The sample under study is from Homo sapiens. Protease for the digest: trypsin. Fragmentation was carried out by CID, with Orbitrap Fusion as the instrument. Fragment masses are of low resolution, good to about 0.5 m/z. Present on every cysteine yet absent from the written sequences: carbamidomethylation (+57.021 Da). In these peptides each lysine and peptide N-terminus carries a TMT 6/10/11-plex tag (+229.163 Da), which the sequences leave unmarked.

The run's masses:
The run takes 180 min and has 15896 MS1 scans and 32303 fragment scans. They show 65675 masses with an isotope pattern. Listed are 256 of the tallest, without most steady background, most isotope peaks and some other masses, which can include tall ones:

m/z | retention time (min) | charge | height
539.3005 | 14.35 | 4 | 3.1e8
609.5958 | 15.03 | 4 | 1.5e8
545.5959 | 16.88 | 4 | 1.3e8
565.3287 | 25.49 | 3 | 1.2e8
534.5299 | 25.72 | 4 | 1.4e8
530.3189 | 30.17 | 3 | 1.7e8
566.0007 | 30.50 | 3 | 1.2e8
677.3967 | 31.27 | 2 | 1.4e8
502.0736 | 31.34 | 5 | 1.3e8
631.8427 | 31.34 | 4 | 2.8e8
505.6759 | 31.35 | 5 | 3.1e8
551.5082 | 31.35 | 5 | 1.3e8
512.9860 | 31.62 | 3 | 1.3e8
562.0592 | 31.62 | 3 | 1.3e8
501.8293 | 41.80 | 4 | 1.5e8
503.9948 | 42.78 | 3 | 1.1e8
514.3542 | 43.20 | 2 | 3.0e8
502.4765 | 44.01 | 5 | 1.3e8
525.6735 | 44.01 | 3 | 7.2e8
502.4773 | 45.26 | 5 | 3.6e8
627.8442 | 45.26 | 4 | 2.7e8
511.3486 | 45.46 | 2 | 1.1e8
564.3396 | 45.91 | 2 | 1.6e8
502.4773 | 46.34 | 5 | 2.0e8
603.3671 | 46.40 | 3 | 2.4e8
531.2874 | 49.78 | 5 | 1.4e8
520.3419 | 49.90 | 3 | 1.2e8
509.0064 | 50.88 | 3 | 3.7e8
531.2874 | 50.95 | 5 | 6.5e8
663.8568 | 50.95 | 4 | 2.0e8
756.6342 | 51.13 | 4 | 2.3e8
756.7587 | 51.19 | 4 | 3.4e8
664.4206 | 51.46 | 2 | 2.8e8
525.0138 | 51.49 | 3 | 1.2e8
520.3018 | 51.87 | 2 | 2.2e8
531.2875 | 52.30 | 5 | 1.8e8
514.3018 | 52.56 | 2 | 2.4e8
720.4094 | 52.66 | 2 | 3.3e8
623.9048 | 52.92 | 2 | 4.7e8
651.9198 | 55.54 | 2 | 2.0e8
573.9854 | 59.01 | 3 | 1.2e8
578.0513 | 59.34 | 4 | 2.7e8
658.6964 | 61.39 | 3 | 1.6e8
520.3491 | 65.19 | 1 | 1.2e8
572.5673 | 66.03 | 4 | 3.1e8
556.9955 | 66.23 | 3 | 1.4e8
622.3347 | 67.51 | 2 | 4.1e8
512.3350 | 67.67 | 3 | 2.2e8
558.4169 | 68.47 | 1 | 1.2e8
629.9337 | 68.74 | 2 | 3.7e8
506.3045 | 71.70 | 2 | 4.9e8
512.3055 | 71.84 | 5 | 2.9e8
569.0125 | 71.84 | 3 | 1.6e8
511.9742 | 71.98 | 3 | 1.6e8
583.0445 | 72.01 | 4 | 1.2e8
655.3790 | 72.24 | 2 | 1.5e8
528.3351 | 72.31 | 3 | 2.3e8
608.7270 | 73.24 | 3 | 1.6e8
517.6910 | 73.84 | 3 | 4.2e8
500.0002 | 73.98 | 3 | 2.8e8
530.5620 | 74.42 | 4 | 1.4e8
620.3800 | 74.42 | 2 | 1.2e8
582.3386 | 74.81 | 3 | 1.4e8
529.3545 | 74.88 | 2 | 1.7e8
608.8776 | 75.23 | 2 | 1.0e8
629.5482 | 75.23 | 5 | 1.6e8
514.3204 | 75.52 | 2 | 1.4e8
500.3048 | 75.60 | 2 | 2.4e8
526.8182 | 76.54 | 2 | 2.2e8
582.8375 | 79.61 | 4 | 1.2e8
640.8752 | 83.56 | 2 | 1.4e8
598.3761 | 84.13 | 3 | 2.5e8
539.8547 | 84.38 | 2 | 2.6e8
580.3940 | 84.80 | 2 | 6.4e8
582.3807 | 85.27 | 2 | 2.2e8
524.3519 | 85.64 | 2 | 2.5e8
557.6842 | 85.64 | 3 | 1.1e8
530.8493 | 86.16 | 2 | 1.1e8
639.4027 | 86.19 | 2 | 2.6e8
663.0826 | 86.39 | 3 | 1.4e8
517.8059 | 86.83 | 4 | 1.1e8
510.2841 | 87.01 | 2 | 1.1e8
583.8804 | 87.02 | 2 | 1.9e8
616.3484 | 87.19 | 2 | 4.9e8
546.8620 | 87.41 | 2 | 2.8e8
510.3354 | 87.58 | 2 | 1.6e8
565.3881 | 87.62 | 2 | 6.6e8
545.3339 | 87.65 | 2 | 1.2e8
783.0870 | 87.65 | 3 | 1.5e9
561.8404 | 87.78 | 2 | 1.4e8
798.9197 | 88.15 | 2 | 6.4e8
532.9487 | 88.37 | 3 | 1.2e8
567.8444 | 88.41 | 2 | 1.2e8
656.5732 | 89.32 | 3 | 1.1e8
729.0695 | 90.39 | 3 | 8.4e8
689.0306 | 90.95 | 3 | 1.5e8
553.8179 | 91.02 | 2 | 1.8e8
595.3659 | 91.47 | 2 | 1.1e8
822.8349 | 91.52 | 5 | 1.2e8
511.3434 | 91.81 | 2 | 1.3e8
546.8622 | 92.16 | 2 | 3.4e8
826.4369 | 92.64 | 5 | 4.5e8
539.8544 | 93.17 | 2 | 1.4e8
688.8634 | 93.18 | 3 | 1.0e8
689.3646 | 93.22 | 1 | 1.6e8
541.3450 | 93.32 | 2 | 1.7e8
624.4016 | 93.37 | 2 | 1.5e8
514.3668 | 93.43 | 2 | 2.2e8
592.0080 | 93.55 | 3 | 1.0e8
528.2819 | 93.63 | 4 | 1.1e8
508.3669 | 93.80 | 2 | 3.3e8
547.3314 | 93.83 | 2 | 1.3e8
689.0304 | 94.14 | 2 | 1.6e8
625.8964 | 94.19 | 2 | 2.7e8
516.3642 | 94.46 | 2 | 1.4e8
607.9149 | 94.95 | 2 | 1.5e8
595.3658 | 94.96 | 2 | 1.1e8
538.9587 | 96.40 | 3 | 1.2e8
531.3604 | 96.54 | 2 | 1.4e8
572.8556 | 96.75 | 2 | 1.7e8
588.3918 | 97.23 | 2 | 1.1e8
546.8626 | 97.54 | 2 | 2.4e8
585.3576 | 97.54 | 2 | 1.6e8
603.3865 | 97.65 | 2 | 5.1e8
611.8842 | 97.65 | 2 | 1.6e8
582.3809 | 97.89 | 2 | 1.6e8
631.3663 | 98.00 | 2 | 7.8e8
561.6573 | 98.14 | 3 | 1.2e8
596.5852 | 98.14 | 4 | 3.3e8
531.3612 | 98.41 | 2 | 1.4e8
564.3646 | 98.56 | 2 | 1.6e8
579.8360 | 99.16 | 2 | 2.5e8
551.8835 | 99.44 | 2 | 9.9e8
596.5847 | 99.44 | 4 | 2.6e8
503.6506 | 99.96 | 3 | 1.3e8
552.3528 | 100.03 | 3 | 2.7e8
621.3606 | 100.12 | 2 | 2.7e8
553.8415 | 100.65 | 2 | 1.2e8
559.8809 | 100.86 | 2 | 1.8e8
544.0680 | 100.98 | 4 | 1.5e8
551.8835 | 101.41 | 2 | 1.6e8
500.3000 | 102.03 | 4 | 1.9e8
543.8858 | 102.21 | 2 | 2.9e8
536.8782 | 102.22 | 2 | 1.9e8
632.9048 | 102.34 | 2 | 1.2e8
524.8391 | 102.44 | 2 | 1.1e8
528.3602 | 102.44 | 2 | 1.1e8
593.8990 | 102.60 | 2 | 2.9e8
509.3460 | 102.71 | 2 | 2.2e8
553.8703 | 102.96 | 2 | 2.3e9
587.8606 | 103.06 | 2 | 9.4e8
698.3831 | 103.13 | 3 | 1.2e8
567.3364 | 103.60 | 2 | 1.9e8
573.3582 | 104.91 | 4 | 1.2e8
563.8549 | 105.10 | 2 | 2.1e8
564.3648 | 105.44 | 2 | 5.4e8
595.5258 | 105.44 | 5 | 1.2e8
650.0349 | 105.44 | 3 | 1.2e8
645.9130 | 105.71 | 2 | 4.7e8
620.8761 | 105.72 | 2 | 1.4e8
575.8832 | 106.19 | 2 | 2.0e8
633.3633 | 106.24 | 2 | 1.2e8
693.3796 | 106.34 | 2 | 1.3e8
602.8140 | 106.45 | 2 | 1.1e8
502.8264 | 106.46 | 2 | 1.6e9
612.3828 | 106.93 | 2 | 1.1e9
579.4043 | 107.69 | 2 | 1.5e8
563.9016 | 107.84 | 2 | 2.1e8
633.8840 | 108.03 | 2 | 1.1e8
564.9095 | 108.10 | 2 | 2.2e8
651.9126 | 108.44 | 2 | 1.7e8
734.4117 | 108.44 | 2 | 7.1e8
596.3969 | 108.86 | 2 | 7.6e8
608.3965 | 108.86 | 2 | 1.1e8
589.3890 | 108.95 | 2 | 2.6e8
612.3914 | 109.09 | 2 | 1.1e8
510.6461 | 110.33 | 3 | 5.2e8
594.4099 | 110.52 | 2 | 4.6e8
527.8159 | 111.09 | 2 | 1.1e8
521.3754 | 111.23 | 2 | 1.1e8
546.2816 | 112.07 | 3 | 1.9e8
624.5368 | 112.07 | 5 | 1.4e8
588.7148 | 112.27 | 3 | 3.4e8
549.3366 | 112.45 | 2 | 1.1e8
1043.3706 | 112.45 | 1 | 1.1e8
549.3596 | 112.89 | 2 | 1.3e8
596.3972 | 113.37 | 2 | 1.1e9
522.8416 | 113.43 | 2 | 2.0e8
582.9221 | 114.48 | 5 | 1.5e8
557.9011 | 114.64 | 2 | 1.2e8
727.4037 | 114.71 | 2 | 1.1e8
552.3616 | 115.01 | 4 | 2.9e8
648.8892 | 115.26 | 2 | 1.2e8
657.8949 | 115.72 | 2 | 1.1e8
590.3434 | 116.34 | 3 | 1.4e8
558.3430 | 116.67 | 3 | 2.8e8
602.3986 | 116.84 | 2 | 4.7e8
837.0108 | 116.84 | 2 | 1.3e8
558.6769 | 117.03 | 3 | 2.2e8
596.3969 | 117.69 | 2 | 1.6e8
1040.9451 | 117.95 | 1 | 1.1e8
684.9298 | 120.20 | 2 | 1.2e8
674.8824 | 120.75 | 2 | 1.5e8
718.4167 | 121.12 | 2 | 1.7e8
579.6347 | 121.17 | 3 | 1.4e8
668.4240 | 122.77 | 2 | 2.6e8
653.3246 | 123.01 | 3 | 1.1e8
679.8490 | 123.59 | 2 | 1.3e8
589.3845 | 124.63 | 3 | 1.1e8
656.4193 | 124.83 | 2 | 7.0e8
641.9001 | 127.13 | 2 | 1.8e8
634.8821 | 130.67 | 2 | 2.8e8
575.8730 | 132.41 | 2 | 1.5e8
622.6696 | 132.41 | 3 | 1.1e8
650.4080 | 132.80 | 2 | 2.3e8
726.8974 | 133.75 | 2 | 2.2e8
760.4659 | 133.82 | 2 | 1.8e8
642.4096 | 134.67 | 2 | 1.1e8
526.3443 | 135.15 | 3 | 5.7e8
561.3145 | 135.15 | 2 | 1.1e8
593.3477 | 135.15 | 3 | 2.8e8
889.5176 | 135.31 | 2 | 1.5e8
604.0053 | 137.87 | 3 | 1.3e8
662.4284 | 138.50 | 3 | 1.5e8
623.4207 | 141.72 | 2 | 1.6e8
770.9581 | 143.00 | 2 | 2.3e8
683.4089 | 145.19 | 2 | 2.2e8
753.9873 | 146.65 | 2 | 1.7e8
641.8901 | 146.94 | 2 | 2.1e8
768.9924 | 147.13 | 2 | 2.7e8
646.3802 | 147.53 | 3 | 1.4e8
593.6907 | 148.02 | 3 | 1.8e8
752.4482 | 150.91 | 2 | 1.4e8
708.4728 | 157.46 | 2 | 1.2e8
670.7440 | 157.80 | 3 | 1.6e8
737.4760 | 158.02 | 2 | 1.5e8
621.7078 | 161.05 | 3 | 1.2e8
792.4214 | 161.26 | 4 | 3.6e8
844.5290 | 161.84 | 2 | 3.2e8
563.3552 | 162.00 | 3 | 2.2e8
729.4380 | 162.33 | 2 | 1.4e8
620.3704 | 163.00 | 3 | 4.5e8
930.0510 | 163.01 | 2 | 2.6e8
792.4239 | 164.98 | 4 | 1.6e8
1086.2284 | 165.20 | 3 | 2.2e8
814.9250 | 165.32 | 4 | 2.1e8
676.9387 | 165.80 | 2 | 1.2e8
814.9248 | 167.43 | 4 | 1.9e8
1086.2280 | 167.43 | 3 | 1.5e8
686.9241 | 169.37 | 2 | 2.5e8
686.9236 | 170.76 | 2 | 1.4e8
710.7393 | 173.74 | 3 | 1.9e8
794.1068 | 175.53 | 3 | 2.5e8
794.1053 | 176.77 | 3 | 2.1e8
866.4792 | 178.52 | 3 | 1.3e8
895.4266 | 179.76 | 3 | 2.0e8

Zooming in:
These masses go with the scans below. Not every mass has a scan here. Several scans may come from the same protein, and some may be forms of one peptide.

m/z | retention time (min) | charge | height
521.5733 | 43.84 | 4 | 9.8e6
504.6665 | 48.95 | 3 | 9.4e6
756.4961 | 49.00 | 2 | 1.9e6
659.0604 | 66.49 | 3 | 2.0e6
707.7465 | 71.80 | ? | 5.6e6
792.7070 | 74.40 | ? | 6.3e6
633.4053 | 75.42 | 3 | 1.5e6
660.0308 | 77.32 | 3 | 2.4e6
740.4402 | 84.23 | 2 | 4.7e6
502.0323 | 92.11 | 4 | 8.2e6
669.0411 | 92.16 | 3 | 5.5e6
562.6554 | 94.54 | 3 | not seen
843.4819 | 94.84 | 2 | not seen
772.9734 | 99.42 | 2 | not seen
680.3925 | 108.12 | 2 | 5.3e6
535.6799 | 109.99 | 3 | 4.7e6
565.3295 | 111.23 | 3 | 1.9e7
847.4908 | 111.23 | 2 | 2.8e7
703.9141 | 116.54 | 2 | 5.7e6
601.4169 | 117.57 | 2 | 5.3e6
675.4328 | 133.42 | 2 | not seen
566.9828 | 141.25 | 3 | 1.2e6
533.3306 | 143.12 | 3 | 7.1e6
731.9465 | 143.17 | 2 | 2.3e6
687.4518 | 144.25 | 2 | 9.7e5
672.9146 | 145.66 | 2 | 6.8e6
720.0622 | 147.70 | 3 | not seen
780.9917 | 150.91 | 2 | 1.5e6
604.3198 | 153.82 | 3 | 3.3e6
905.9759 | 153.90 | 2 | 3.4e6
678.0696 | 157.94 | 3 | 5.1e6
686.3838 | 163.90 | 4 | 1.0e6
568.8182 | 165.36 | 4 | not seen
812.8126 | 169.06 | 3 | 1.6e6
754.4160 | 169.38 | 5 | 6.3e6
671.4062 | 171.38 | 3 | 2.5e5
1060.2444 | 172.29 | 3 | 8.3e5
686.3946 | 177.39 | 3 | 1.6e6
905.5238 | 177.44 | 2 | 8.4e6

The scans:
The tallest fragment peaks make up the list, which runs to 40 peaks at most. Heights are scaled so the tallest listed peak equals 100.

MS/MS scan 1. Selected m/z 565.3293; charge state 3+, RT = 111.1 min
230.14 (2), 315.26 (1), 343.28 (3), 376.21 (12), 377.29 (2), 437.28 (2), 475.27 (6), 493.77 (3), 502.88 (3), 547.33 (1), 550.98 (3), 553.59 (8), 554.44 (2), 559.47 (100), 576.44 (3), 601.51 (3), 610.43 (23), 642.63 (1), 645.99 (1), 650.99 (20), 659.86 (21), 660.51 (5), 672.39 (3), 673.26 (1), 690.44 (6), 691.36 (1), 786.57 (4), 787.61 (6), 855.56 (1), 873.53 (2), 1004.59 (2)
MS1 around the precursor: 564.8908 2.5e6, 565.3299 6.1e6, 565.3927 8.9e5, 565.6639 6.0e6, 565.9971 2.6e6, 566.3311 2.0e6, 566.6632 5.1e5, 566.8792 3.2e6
Possible peptides:
1. VMLVNSMNTVK [0.99]
Matched peaks: 376.21 [y1], 377.29 [y1 isotope], 475.27 [y2], 493.77 [b7-H2O^2], 550.98 [b8-H2O^2], 559.47 [precursor-H2O^3], 576.44 [y3], 601.51 [b9-H2O^2], 610.43 [b9^2], 650.99 [b10-H2O^2], 659.86 [b10^2], 690.44 [y4], 691.36 [y4 isotope], 786.57 [b5], 873.53 [b6], 1004.59 [b7]

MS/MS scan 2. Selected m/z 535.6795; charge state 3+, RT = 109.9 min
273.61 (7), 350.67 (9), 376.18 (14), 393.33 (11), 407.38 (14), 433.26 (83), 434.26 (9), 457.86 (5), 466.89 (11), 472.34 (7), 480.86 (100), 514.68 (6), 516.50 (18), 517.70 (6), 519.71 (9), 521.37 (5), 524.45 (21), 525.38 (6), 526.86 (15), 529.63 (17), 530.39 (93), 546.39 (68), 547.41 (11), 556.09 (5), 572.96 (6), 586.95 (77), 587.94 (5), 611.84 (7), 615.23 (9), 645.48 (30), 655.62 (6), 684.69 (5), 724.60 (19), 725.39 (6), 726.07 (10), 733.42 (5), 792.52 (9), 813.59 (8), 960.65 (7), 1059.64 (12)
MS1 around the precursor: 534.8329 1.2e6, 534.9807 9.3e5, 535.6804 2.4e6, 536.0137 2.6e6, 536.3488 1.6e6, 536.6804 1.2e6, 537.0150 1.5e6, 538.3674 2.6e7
Possible peptides:
1. RLSNIFVIGK [0.99]
Matched peaks: 273.61 [y3^2], 350.67 [b4^2], 376.18 [y1], 407.38 [b5^2], 433.26 [y2], 434.26 [y2 isotope], 480.86 [b6^2], 521.37 [b7-H2O^2], 530.39 [b7^2], 546.39 [y3], 547.41 [y3 isotope], 586.95 [b8^2], 615.23 [b9^2], 645.48 [y4], 792.52 [y5], 813.59 [b5], 960.65 [b6], 1059.64 [b7]

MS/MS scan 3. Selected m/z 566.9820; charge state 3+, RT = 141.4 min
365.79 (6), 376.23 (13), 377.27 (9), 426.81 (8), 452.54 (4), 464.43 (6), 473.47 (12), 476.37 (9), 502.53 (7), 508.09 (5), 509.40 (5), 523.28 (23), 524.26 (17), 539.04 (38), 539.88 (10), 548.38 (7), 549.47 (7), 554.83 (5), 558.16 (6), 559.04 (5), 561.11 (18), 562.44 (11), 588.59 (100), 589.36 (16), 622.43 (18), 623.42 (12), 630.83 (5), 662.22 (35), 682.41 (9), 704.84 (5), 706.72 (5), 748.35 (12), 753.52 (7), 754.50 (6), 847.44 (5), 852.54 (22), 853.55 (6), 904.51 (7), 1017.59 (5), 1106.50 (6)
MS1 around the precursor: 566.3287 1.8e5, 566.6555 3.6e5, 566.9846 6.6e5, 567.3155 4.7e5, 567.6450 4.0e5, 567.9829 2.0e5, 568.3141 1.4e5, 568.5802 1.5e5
Possible peptides:
1. MSNWVGILSHGLR [0.99]
Matched peaks: 426.81 [y8^2], 476.37 [y9^2], 509.40 [b7^2], 562.44 [b3], 682.41 [y6], 748.35 [b4], 847.44 [b5], 852.54 [y8], 853.55 [y8 isotope], 904.51 [b6], 1017.59 [b7]

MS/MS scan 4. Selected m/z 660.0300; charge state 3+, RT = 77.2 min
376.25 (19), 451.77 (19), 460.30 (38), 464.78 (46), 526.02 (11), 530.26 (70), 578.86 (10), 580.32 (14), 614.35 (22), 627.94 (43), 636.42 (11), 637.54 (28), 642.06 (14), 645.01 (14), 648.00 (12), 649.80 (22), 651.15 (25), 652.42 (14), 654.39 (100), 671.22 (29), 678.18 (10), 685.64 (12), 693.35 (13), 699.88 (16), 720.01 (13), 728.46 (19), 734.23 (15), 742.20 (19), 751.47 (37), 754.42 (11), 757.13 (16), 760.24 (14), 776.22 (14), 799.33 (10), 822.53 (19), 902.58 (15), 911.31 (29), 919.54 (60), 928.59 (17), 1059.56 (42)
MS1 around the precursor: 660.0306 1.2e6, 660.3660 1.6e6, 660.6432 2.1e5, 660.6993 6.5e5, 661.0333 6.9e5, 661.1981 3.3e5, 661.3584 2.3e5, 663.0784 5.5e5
Possible peptides:
1. RCPTLAMPANGGFK [0.99]
Matched peaks: 376.25 [y1 or y5^2], 460.30 [y7^2], 464.78 [b6^2], 526.02 [y8^2], 530.26 [b7^2], 578.86 [b8^2], 580.32 [y3], 614.35 [b9^2], 637.54 [y4], 654.39 [precursor-H2O^3], 699.88 [b11^2], 728.46 [b12^2], 751.47 [y5], 822.53 [y6], 919.54 [y7], 928.59 [b6], 1059.56 [b7]

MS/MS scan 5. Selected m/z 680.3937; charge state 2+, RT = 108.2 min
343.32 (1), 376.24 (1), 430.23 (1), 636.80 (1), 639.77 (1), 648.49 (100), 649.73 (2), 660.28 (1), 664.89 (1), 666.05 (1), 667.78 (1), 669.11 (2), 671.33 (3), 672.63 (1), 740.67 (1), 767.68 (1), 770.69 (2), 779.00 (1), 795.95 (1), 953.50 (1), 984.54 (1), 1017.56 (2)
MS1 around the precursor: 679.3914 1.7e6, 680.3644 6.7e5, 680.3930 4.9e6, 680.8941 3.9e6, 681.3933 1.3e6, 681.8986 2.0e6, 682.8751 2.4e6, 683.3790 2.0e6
Possible peptides:
1. LSM[Oxidation]YLMK [0.55]
2. LSMYLM[Oxidation]K [0.35]
The fragments leave the site open.
Matched peaks (first sequence): 671.33 [precursor-H2O^2], 984.54 [b6]

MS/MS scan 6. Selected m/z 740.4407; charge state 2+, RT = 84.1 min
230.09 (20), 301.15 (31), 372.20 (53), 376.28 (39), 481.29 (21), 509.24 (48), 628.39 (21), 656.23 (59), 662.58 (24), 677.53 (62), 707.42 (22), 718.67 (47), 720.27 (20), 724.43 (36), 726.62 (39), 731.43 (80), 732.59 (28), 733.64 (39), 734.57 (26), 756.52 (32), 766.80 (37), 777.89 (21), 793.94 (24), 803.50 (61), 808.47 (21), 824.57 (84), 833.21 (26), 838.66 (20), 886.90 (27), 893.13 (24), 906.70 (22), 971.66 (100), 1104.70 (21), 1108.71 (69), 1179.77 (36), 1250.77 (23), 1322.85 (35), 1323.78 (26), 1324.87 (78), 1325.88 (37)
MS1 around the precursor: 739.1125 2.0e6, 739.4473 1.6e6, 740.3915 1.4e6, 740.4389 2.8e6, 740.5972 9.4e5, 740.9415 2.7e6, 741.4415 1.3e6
Possible peptides:
1. AAHFFSTLK [0.99]
Matched peaks: 301.15 [b1], 372.20 [b2], 376.28 [y1], 481.29 [a3], 509.24 [b3], 628.39 [a4], 656.23 [b4], 677.53 [y4], 731.43 [precursor-H2O^2], 803.50 [b5], 824.57 [y5], 971.66 [y6], 1104.70 [b8], 1108.71 [y7], 1179.77 [y8]

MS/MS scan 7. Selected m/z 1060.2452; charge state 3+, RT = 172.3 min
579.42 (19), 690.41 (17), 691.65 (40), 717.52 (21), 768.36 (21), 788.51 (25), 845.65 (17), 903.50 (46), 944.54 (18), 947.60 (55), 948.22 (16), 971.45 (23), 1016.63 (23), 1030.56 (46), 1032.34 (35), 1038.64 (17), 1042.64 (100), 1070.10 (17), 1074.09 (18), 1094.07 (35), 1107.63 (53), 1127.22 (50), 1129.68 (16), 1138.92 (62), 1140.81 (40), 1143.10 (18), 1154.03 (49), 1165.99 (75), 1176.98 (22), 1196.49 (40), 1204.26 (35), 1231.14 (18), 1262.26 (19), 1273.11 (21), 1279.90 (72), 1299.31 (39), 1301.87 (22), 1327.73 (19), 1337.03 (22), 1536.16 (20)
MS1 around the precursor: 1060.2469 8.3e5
Possible peptides:
1. FTFYDGPPFATGLPHYGHILAGTIK [0.90]
Matched peaks: 768.36 [y12^2], 788.51 [b4], 903.50 [b5], 1129.68 [y20-H2O^2], 1138.92 [y20^2 or y9], 1196.49 [y21^2], 1231.14 [b20^2], 1301.87 [y10], 1337.03 [b23-H2O^2]

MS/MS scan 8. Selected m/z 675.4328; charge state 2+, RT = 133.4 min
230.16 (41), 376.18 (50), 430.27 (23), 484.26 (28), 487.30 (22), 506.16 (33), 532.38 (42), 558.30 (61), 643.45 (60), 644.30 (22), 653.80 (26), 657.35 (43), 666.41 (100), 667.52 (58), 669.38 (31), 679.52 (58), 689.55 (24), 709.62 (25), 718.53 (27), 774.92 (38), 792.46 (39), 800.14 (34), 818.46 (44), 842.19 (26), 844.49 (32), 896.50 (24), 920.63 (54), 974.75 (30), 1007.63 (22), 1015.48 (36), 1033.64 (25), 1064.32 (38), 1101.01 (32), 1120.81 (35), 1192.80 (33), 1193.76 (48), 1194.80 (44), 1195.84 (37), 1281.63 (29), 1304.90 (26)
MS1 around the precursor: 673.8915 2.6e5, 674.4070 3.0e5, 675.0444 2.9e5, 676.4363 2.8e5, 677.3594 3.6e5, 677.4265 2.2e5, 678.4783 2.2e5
Possible peptides:
1. SLGAIFGVK [0.99]
Matched peaks: 376.18 [y1], 430.27 [b2], 487.30 [b3], 532.38 [y3], 558.30 [b4], 666.41 [precursor-H2O^2], 679.52 [y4], 792.46 [y5], 818.46 [b6], 920.63 [y7], 1033.64 [y8]

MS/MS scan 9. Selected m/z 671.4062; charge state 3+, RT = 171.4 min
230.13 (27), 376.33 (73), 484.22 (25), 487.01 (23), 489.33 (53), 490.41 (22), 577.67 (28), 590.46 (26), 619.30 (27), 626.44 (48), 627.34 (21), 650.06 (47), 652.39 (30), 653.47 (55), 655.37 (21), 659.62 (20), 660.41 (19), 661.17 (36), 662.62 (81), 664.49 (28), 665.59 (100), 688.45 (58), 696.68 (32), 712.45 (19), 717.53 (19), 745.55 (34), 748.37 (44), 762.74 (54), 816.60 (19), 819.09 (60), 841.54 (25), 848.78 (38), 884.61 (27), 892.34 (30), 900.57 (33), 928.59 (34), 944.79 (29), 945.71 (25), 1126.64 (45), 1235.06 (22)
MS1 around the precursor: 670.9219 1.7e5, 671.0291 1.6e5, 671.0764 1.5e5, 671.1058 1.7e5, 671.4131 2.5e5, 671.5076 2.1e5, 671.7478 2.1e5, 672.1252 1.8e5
Possible peptides:
1. VFLVPCLLSQHLK [0.99]
Matched peaks: 376.33 [y1], 489.33 [y2], 490.41 [y2 isotope], 577.67 [b8-H2O^2], 626.44 [y3], 627.34 [y3 isotope], 662.62 [y9^2], 665.59 [precursor-H2O^3], 688.45 [b4], 712.45 [y10^2], 762.74 [b11^2], 819.09 [b12^2], 841.54 [y5]

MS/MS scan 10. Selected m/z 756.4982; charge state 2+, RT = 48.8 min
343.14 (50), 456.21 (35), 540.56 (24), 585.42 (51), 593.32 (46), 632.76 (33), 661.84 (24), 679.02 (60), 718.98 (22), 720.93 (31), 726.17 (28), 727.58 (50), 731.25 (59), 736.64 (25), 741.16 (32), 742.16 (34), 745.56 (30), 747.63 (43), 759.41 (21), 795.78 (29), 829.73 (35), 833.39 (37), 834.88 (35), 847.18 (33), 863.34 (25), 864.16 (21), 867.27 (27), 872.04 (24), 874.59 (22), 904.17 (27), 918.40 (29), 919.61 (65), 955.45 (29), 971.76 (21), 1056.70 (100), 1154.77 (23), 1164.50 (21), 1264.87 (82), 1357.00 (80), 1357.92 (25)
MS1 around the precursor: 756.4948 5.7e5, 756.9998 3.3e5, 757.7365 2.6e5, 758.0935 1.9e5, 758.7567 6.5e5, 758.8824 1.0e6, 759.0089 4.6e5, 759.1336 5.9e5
Possible peptides:
1. LLHEKGK [0.90]
Matched peaks: 343.14 [b1], 456.21 [b2], 540.56 [b5^2], 585.42 [y6^2], 593.32 [b3], 747.63 [precursor-H2O^2], 919.61 [y4], 1056.70 [y5]

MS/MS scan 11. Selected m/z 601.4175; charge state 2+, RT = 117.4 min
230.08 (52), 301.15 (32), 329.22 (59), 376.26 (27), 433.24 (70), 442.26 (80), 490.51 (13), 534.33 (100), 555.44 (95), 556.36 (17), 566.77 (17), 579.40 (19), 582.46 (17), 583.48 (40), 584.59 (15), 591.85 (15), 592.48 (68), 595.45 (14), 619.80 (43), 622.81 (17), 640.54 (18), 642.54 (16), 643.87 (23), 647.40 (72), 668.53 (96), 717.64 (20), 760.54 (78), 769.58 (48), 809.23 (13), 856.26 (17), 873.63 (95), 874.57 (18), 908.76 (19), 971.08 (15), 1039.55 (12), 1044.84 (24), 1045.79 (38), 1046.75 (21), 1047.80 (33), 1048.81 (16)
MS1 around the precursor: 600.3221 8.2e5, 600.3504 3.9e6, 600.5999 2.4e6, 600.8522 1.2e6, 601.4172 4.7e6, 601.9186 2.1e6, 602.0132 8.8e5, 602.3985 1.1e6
Possible peptides: unknown

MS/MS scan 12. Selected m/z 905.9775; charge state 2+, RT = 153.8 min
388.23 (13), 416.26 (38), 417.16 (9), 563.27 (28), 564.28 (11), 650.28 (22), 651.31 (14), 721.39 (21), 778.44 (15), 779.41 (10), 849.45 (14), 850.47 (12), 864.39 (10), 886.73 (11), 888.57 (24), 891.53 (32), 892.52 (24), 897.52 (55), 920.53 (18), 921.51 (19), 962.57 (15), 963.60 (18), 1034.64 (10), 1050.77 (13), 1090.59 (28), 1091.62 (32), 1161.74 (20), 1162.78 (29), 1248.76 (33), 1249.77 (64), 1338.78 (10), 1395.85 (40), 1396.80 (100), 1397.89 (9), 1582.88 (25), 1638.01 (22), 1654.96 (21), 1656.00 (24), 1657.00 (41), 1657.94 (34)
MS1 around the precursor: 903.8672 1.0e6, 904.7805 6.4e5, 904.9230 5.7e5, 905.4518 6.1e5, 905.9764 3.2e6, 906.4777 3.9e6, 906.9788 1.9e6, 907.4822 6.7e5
Possible peptides:
1. WFSAGLASNSSWLR [0.99]
Matched peaks: 388.23 [a1], 416.26 [b1], 417.16 [b1 isotope], 563.27 [b2], 564.28 [b2 isotope], 650.28 [b3], 721.39 [b4], 778.44 [b5], 849.45 [y7], 891.53 [b6], 920.53 [y8], 962.57 [b7], 1090.59 [y10], 1161.74 [y11], 1248.76 [y12], 1395.85 [y13]

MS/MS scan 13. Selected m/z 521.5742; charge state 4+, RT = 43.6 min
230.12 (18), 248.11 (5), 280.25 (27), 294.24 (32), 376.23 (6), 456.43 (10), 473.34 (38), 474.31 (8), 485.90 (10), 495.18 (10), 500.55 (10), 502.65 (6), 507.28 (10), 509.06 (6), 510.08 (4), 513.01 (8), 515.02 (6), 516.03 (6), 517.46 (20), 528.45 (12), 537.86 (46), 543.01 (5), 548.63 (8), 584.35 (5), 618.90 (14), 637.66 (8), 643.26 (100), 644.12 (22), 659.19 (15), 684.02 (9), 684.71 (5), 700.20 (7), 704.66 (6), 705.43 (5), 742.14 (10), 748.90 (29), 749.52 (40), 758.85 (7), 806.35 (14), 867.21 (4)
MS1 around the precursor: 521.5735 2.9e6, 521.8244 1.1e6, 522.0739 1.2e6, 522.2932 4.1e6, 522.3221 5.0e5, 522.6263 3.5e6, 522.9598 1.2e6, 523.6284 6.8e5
Possible peptides:
1. KPFNRPQGVQPK [0.98]
Matched peaks: 294.24 [b1^2], 376.23 [y1], 473.34 [y2], 474.31 [y2 isotope], 495.18 [b9^3], 517.46 [precursor-H2O^4], 537.86 [b10^3], 584.35 [y3-NH3], 684.71 [b2], 742.14 [b9^2], 748.90 [y11^2], 806.35 [b10^2]

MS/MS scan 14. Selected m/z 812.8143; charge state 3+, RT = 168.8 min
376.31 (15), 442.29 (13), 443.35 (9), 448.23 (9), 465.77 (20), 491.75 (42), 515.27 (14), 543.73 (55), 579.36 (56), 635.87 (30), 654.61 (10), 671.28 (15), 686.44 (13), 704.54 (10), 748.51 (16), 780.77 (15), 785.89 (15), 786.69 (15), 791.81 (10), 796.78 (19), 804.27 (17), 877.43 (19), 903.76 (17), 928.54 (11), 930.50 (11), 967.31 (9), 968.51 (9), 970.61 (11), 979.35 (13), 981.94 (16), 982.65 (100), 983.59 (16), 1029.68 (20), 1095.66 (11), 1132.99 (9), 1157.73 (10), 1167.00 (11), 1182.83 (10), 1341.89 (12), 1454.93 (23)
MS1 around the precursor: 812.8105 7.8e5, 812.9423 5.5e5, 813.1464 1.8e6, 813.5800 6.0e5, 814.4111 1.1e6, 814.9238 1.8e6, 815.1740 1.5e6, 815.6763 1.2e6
Possible peptides:
1. TVNCLLVGAIAIPHCVLK [0.99]
Matched peaks: 376.31 [y1], 491.75 [y6^2], 543.73 [b8^2], 579.36 [b9^2], 635.87 [b10^2], 686.44 [b4-H2O], 704.54 [y11^2 or b4], 748.51 [y4], 930.50 [b6], 982.65 [y6], 983.59 [y6 isotope], 1029.68 [b7], 1095.66 [y7], 1157.73 [b9], 1341.89 [b11], 1454.93 [b12]

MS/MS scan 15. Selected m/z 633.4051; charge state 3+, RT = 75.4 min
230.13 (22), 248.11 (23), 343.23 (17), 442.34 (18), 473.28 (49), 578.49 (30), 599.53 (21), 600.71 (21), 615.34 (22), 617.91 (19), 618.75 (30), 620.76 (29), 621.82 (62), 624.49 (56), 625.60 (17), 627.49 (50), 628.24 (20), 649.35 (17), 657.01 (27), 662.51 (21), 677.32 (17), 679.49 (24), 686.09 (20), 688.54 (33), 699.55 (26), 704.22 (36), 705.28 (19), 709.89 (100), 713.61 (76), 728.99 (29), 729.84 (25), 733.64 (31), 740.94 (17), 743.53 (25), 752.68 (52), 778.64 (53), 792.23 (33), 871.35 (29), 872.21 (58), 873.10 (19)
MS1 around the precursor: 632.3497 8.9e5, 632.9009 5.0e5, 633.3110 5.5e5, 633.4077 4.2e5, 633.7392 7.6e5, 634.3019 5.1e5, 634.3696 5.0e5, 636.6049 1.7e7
Possible peptides:
1. LVTISPNNKPK [0.95]
Matched peaks: 343.23 [b1], 442.34 [b2], 473.28 [y2], 578.49 [y6^2], 621.82 [y7^2], 627.49 [precursor-H2O^3], 713.61 [b9^2], 728.99 [y9^2], 743.53 [b5], 778.64 [y10^2]

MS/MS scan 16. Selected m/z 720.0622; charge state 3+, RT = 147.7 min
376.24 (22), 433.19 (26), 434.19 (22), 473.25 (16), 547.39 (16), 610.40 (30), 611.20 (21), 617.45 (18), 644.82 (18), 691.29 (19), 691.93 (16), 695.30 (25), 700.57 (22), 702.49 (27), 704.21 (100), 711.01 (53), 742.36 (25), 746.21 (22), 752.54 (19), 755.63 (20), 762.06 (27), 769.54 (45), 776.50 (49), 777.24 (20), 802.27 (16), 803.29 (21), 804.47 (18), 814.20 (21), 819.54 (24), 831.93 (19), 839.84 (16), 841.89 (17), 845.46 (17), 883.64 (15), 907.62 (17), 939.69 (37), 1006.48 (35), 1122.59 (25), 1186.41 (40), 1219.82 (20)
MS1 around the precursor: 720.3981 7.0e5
Possible peptides:
1. SAQFLYPAAQLQHLWR [0.35]
Matched peaks: 610.40 [y10^2], 691.93 [y11^2], 776.50 [b5], 939.69 [b6], 1122.59 [y9], 1219.82 [y10]

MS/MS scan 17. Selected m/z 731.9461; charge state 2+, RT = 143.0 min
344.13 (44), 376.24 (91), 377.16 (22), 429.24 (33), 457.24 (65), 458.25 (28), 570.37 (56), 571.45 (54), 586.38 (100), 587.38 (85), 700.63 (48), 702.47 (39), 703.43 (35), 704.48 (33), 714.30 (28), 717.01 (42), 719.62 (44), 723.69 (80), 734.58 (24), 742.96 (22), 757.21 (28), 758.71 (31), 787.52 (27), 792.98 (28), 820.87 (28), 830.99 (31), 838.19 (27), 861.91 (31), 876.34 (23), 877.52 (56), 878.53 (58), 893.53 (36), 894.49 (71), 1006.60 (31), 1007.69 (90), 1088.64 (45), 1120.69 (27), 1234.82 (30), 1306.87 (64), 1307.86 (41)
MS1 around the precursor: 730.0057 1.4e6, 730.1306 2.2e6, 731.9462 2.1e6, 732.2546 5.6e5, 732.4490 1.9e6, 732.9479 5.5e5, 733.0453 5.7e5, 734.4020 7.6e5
Possible peptides:
1. NILCFPIK [0.95]
Matched peaks: 344.13 [b1], 376.24 [y1], 377.16 [y1 isotope], 429.24 [a2], 457.24 [b2], 570.37 [b3], 586.38 [y3], 877.52 [b5], 893.53 [y5], 1006.60 [y6]

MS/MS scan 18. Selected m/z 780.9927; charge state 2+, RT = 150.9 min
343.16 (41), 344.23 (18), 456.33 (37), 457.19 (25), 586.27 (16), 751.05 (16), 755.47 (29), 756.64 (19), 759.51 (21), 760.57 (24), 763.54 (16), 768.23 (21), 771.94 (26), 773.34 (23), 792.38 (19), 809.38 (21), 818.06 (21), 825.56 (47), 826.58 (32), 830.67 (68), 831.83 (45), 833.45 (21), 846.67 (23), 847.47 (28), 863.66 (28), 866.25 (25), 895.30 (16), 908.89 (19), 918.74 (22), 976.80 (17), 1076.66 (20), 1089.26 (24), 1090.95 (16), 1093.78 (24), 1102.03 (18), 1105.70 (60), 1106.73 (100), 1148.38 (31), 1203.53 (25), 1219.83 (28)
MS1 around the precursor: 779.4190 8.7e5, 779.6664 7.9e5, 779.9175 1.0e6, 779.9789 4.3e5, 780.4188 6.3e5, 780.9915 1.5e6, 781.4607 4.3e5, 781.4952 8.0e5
Possible peptides: not identified

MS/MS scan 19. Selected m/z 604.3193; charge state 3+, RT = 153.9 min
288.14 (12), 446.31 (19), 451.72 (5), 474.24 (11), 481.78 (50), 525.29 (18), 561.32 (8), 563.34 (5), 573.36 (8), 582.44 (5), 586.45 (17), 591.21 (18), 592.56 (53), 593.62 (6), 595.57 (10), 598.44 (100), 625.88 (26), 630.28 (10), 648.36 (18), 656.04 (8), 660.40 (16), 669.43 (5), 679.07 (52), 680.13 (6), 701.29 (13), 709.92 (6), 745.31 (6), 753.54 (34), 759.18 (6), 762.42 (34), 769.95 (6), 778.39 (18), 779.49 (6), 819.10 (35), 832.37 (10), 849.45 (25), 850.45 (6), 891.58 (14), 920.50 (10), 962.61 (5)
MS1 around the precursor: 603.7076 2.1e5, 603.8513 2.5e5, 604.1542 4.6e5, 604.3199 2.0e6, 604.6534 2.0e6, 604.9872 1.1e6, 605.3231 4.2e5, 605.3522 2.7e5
The same neutral mass as scan 12, at another charge and at about the same time. Shared peaks include scan 12's b2, b5, b6, b7, y7 and y8.
Possible peptides:
1. WFSAGLASNSSWLR [0.99]
Matched peaks: 288.14 [y2], 446.31 [b6^2], 451.72 [y8-H2O^2], 474.24 [y3], 481.78 [b7^2], 525.29 [b8^2], 561.32 [y4], 563.34 [b2], 573.36 [b9-H2O^2], 582.44 [b9^2], 598.44 [precursor-H2O^3], 625.88 [b10^2], 630.28 [y5-H2O], 648.36 [y5], 660.40 [b11-H2O^2], 669.43 [b11^2], 745.31 [y6-NH3], 753.54 [b12-H2O^2], 762.42 [y6], 778.39 [b5], 779.49 [b5 isotope], 819.10 [b13^2], 832.37 [y7-NH3], 849.45 [y7], 850.45 [y7 isotope], 891.58 [b6], 920.50 [y8], 962.61 [b7]

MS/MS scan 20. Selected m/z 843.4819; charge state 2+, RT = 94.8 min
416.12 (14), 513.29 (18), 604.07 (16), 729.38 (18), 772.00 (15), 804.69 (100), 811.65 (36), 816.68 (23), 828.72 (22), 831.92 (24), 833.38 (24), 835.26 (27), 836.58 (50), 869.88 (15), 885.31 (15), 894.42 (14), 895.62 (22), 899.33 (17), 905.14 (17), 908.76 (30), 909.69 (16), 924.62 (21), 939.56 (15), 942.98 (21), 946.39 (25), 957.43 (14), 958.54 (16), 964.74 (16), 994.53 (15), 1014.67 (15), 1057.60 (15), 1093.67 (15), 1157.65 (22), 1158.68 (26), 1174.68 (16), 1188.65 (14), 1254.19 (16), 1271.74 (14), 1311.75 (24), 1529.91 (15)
Possible peptides:
1. WITVGNCLHK [0.90]
Matched peaks: 416.12 [b1], 513.29 [y2], 729.38 [b4], 835.26 [precursor-NH3^2], 957.43 [y6], 1157.65 [y8]

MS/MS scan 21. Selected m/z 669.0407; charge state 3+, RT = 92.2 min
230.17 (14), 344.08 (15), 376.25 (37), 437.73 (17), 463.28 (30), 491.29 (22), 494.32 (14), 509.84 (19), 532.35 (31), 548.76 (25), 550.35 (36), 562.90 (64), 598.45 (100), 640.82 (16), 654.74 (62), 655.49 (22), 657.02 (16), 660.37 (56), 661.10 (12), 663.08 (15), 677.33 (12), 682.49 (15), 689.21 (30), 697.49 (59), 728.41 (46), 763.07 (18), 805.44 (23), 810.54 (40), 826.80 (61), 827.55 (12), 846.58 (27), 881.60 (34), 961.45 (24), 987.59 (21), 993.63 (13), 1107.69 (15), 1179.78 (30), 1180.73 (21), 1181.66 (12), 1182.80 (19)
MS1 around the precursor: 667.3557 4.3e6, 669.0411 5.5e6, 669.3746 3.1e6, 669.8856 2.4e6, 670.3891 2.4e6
Possible peptides:
1. YAIHCIHAIFSSK [0.99]
Matched peaks: 376.25 [y1], 437.73 [b5^2], 463.28 [y2], 494.32 [b6^2], 509.84 [y7^2], 532.35 [y3-H2O or y12-H2O^3], 550.35 [y3], 562.90 [b7^2], 598.45 [b8^2], 654.74 [b9^2], 663.08 [precursor-H2O^3], 697.49 [y4], 728.41 [b10^2], 763.07 [b11-H2O^2 or y11-NH3^2], 810.54 [y5], 881.60 [y6], 987.59 [b6]

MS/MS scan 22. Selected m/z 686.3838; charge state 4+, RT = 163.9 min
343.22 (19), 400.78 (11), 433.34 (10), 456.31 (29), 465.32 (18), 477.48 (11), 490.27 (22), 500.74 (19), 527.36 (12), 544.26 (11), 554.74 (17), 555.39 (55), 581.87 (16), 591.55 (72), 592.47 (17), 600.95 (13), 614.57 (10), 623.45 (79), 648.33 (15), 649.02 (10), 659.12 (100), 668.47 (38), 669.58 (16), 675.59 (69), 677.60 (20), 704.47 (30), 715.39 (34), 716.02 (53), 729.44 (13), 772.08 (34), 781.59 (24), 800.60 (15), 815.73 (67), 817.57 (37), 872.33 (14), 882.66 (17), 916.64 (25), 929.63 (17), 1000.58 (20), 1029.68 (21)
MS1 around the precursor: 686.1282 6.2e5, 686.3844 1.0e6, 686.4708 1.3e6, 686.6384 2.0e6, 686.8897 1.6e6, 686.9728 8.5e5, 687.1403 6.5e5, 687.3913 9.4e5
Possible peptides:
1. LLASDAEALSLLAHNPFAGRPPPR [0.99]
Matched peaks: 343.22 [b1], 456.31 [b2], 477.48 [y13^3], 527.36 [b3], 544.26 [y15^3], 581.87 [y16^3], 623.45 [y11^2], 659.12 [y12^2], 715.39 [y13^2], 729.44 [b5], 772.08 [y14^2], 800.60 [b6], 815.73 [y15^2], 872.33 [y16^2], 929.63 [b7], 1000.58 [b8]

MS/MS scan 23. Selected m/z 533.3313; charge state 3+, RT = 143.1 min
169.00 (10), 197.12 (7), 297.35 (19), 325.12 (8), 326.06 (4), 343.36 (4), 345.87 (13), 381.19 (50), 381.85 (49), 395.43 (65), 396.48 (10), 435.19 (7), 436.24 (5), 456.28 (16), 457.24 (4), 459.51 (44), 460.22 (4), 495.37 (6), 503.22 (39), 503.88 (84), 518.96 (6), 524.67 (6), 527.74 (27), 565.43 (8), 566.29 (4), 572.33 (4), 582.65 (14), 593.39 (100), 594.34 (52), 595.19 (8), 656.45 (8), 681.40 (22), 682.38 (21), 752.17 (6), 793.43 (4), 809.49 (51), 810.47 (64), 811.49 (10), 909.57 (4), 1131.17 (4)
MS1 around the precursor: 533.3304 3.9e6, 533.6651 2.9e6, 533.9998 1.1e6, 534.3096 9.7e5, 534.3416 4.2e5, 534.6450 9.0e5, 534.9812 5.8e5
Possible peptides:
1. LIHPVQFVFLR [0.99]
Matched peaks: 297.35 [b3^2], 343.36 [b1], 345.87 [b4^2], 381.85 [y9^3], 395.43 [b5^2], 435.19 [y3], 456.28 [b2], 457.24 [b2 isotope], 459.51 [b6^2], 503.22 [y8^2], 527.74 [precursor-H2O^3], 565.43 [a3], 582.65 [b8^2], 593.39 [b3], 594.34 [b3 isotope], 681.40 [y5], 809.49 [y6]

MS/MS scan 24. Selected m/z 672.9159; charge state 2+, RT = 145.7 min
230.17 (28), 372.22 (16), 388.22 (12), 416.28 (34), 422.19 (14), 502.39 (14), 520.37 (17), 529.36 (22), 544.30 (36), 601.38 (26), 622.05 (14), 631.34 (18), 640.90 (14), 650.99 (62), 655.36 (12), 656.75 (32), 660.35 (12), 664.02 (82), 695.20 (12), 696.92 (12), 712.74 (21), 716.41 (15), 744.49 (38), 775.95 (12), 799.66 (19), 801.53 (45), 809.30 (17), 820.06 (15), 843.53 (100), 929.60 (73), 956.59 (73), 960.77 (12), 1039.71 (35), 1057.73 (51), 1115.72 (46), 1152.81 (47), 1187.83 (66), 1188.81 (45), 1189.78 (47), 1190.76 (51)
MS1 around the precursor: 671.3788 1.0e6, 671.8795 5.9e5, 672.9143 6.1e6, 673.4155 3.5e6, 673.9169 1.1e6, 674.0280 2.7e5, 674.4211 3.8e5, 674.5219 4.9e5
Possible peptides:
1. WQSLVLTIR [0.99]
Matched peaks: 372.22 [y3-NH3], 388.22 [a1], 416.28 [b1], 502.39 [y4], 544.30 [b2], 601.38 [y5], 631.34 [b3], 664.02 [precursor-H2O^2], 716.41 [a4], 744.49 [b4], 801.53 [y7], 843.53 [b5], 929.60 [y8], 956.59 [b6], 1057.73 [b7]

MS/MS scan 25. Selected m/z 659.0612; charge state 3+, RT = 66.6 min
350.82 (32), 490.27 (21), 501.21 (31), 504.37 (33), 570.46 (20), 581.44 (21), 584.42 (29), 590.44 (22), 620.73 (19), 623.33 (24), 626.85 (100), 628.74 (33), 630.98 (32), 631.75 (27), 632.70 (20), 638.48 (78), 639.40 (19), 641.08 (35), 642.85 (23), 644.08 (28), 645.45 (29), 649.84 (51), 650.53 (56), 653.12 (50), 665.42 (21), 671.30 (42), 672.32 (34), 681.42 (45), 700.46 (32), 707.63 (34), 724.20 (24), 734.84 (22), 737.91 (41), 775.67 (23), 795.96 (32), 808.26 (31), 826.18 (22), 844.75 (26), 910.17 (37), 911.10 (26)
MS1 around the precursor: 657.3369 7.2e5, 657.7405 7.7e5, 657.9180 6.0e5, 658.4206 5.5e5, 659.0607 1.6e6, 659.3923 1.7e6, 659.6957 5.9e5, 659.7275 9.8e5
Possible peptides:
1. KLPPLCHGLPTQR [0.99]
Matched peaks: 350.82 [b2^2], 501.21 [y4], 504.37 [b5^2], 584.42 [b6^2], 638.48 [y11^2], 644.08 [b7-H2O^2], 671.30 [y6], 681.42 [b8^2], 700.46 [b2], 737.91 [b9^2], 808.26 [y7]

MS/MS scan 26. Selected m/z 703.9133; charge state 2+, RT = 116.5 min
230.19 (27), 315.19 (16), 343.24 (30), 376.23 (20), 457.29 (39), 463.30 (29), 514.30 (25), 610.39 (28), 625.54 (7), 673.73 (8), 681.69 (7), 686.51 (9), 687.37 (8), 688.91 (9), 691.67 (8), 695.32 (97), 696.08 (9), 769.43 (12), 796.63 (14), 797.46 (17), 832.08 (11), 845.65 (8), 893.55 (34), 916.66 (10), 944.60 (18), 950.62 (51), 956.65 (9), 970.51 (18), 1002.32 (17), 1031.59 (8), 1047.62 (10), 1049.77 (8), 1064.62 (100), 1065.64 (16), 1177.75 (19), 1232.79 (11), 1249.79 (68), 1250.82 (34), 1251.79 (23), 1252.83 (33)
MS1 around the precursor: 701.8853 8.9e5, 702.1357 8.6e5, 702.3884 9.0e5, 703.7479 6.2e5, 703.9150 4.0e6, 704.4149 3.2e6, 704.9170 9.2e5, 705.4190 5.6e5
Possible peptides:
1. INGPWFSK [0.99]
Matched peaks: 315.19 [a1], 343.24 [b1], 376.23 [y1], 457.29 [b2], 463.30 [y2], 514.30 [b3], 610.39 [y3], 695.32 [precursor-H2O^2], 769.43 [a5], 796.63 [y4], 797.46 [b5], 893.55 [y5], 944.60 [b6], 950.62 [y6], 1031.59 [b7], 1047.62 [y7-NH3], 1064.62 [y7], 1065.64 [y7 isotope]

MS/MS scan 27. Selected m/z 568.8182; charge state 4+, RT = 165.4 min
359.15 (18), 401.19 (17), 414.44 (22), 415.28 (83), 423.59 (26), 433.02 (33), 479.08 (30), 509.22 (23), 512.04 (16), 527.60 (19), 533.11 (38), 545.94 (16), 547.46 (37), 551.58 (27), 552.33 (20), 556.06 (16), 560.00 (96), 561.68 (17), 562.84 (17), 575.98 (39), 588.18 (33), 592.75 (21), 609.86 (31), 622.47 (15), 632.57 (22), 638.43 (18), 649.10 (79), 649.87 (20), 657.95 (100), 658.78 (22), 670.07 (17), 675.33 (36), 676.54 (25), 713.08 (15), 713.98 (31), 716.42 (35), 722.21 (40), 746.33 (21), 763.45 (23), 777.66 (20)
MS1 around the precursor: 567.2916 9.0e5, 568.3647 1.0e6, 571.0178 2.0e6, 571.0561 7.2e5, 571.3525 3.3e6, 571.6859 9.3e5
Possible peptides:
1. VAMANIQPQMLVAGATSIAR isolated at M+1 [0.90]
Matched peaks: 359.15 [y3], 547.46 [y5], 675.33 [y7], 713.98 [b11^2], 716.42 [b5], 722.21 [y14^2], 746.33 [y8], 763.45 [b12^2]

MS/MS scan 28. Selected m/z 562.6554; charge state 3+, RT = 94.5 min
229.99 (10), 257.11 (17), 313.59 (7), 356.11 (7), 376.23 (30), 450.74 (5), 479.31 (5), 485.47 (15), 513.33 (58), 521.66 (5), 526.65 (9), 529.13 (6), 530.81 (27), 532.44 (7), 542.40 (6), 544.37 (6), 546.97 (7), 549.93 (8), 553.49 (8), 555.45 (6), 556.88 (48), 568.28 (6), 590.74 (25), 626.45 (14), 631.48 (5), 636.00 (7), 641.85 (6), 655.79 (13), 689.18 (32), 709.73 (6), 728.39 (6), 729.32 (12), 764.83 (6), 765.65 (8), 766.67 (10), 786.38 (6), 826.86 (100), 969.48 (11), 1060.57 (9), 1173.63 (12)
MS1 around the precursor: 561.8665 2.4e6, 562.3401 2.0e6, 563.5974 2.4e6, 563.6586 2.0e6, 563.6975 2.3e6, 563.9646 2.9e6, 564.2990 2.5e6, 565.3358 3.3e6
Possible peptides:
1. WITVGNCLHK [0.99]
Matched peaks: 257.11 [y2^2], 376.23 [y1], 479.31 [y6^2], 513.33 [y2], 530.81 [b7^2], 556.88 [precursor-H2O^3], 626.45 [y3], 636.00 [y9^2], 655.79 [b9^2], 729.32 [b4], 1060.57 [b7], 1173.63 [b8]

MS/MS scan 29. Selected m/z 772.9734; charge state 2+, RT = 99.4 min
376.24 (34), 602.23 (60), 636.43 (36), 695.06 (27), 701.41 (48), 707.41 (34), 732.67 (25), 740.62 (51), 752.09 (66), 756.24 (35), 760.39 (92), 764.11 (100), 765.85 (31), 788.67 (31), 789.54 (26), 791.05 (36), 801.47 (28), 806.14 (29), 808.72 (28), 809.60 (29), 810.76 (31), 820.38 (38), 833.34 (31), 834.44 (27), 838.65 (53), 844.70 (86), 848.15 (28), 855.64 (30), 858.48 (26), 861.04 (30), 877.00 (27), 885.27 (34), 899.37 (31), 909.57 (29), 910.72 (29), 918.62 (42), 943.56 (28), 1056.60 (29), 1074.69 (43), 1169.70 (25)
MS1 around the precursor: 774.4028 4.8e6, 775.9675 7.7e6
Possible peptides:
1. QLMVHAFIK [0.99]
Matched peaks: 376.24 [y1], 602.23 [b3], 636.43 [y3], 701.41 [b4], 707.41 [y4], 764.11 [precursor-H2O^2], 838.65 [b5], 844.70 [y5], 909.57 [b6], 943.56 [y6], 1056.60 [b7], 1074.69 [y7], 1169.70 [b8]

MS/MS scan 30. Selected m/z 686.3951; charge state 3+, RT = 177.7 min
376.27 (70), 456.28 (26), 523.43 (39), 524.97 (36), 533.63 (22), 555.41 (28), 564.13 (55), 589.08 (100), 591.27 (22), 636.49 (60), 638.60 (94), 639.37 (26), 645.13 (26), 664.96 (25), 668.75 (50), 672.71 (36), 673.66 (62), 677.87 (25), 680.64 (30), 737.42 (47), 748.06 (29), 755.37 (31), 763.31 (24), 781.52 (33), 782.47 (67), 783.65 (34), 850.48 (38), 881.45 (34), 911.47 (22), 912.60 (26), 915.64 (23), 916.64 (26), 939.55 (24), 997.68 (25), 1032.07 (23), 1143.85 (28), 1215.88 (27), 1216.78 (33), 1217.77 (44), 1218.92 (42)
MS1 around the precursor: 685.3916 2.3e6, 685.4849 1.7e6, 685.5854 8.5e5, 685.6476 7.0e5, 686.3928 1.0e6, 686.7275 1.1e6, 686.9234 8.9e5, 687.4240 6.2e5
Possible peptides:
1. NIIELVHQVSMGMK [0.90]
Matched peaks: 376.27 [y1], 456.28 [b6^2], 524.97 [b7^2], 564.13 [y3], 589.08 [b8^2], 638.60 [b9^2], 680.64 [precursor-H2O^3], 782.47 [y5], 783.65 [y5 isotope], 881.45 [y6], 911.47 [b6]

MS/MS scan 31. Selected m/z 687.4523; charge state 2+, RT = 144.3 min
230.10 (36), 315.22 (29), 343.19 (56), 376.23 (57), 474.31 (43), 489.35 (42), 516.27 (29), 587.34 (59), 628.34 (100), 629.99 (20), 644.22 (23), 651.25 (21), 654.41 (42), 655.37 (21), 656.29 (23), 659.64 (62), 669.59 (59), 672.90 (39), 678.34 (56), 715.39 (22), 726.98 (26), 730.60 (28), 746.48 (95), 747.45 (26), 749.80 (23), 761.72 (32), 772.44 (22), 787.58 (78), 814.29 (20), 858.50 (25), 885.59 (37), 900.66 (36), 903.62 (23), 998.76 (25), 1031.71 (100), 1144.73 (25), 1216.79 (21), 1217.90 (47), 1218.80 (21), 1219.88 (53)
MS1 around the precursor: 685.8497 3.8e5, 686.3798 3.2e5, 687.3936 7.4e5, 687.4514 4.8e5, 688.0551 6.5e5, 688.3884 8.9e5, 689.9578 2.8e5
Possible peptides:
1. IMLGAGLIK [0.99]
Matched peaks: 315.22 [a1], 343.19 [b1], 376.23 [y1], 474.31 [b2], 489.35 [y2], 516.27 [y8^2], 587.34 [b3], 644.22 [b4], 659.64 [y4], 678.34 [precursor-H2O^2], 715.39 [b5], 730.60 [y5], 772.44 [b6], 787.58 [y6], 885.59 [b7], 900.66 [y7], 998.76 [b8], 1031.71 [y8]

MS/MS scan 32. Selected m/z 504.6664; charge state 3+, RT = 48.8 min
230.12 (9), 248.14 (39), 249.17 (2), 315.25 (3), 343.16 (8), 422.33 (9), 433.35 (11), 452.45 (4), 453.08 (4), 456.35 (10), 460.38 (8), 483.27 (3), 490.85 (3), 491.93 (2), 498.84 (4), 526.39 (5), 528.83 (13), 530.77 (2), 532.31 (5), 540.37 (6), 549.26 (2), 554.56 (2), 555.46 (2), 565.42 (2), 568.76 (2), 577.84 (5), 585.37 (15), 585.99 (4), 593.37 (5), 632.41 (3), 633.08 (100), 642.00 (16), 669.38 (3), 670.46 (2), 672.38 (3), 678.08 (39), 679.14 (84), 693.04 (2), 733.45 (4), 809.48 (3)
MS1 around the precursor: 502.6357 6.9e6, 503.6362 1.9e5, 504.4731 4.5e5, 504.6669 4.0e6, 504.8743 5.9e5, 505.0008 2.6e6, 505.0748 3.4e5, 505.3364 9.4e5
The same neutral mass as scan 10, at another charge and at about the same time. Shared peaks include scan 10's b1, b2, b3, b5^2 and y6^2.
Possible peptides:
1. LLHEKGK [0.99]
Matched peaks: 315.25 [a1], 343.16 [b1], 433.35 [y2], 456.35 [b2], 460.38 [y4^2], 498.84 [precursor-H2O^3], 528.83 [y5^2], 540.37 [b5^2], 585.37 [y6^2], 593.37 [b3]

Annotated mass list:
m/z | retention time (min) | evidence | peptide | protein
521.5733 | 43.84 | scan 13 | KPFNRPQGVQPK | SYK
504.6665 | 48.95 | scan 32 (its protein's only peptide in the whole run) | LLHEKGK | NWD2 (rests on one peptide)
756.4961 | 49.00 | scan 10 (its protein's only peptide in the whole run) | LLHEKGK | NWD2 (rests on one peptide)
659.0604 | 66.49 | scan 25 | KLPPLCHGLPTQR | TMX2
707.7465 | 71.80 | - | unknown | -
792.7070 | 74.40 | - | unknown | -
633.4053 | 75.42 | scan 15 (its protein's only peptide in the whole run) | LVTISPNNKPK | DENND5A (rests on one peptide)
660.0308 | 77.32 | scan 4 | RCPTLAMPANGGFK | SRPX
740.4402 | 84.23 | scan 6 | AAHFFSTLK | AGK
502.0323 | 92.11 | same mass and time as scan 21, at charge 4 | YAIHCIHAIFSSK | PDS5B
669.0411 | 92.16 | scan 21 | YAIHCIHAIFSSK | PDS5B
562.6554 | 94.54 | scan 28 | WITVGNCLHK | TMEM11
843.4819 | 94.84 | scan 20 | WITVGNCLHK | TMEM11
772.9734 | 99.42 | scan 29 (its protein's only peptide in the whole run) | QLMVHAFIK | MAP2K1 (rests on one peptide)
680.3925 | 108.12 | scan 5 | LSM[Oxidation]YLMK (site uncertain) | SQOR
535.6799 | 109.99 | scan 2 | RLSNIFVIGK | RPS4X
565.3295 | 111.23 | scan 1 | VMLVNSMNTVK | VCL
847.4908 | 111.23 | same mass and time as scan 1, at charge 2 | VMLVNSMNTVK | VCL
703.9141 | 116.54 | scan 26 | INGPWFSK | PDE2A
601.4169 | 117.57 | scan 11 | unknown | -
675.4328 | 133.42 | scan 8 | SLGAIFGVK | SQOR
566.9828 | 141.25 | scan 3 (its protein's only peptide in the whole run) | MSNWVGILSHGLR | PARP2 (rests on one peptide)
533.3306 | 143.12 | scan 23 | LIHPVQFVFLR | ALG11
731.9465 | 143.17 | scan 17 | NILCFPIK | PDE2A
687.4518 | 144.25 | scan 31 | IMLGAGLIK | LMF1
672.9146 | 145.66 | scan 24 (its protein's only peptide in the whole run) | WQSLVLTIR | CDK5RAP3 (rests on one peptide)
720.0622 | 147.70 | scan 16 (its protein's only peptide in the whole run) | SAQFLYPAAQLQHLWR (only a guess) | MAN2C1, if the peptide is right (rests on one peptide)
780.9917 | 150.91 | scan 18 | unknown | -
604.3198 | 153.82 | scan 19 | WFSAGLASNSSWLR | PTGDS
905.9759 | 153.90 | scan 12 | WFSAGLASNSSWLR | PTGDS
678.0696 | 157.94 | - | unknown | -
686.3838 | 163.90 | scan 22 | LLASDAEALSLLAHNPFAGRPPPR | LMF1
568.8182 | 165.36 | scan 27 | VAMANIQPQMLVAGATSIAR isolated at M+1 | VCL
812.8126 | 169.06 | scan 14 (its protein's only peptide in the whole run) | TVNCLLVGAIAIPHCVLK | NOL9 (rests on one peptide)
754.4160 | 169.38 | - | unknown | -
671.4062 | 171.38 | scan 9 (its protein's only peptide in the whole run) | VFLVPCLLSQHLK | TLR2 (rests on one peptide)
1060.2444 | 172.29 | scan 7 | FTFYDGPPFATGLPHYGHILAGTIK | IARS1
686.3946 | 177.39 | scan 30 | NIIELVHQVSMGMK | SYK
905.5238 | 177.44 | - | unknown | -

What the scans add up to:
- Scans 1 and 27: 2 peptides of Vinculin (VCL, P18206). These scans cover residues 189-199 and 739-758 of its 1134 residues.
- Scans 5 and 8: 2 peptides of Sulfide:quinone oxidoreductase, mitochondrial (SQOR, Q9Y6N5). These scans cover residues 232-240 and 412-418 of its 450 residues.
- Scans 13 and 30: 2 peptides of Tyrosine-protein kinase SYK (SYK, P43405). These scans cover residues 105-116 and 470-483 of its 635 residues.
- Scans 17 and 26: 2 peptides of cGMP-dependent 3',5'-cyclic phosphodiesterase (PDE2A, O00408). These scans cover residues 501-508 and 524-531 of its 941 residues.
- Scans 22 and 31: 2 peptides of Lipase maturation factor 1 (LMF1, Q96S06). These scans cover residues 217-225 and 487-510 of its 567 residues.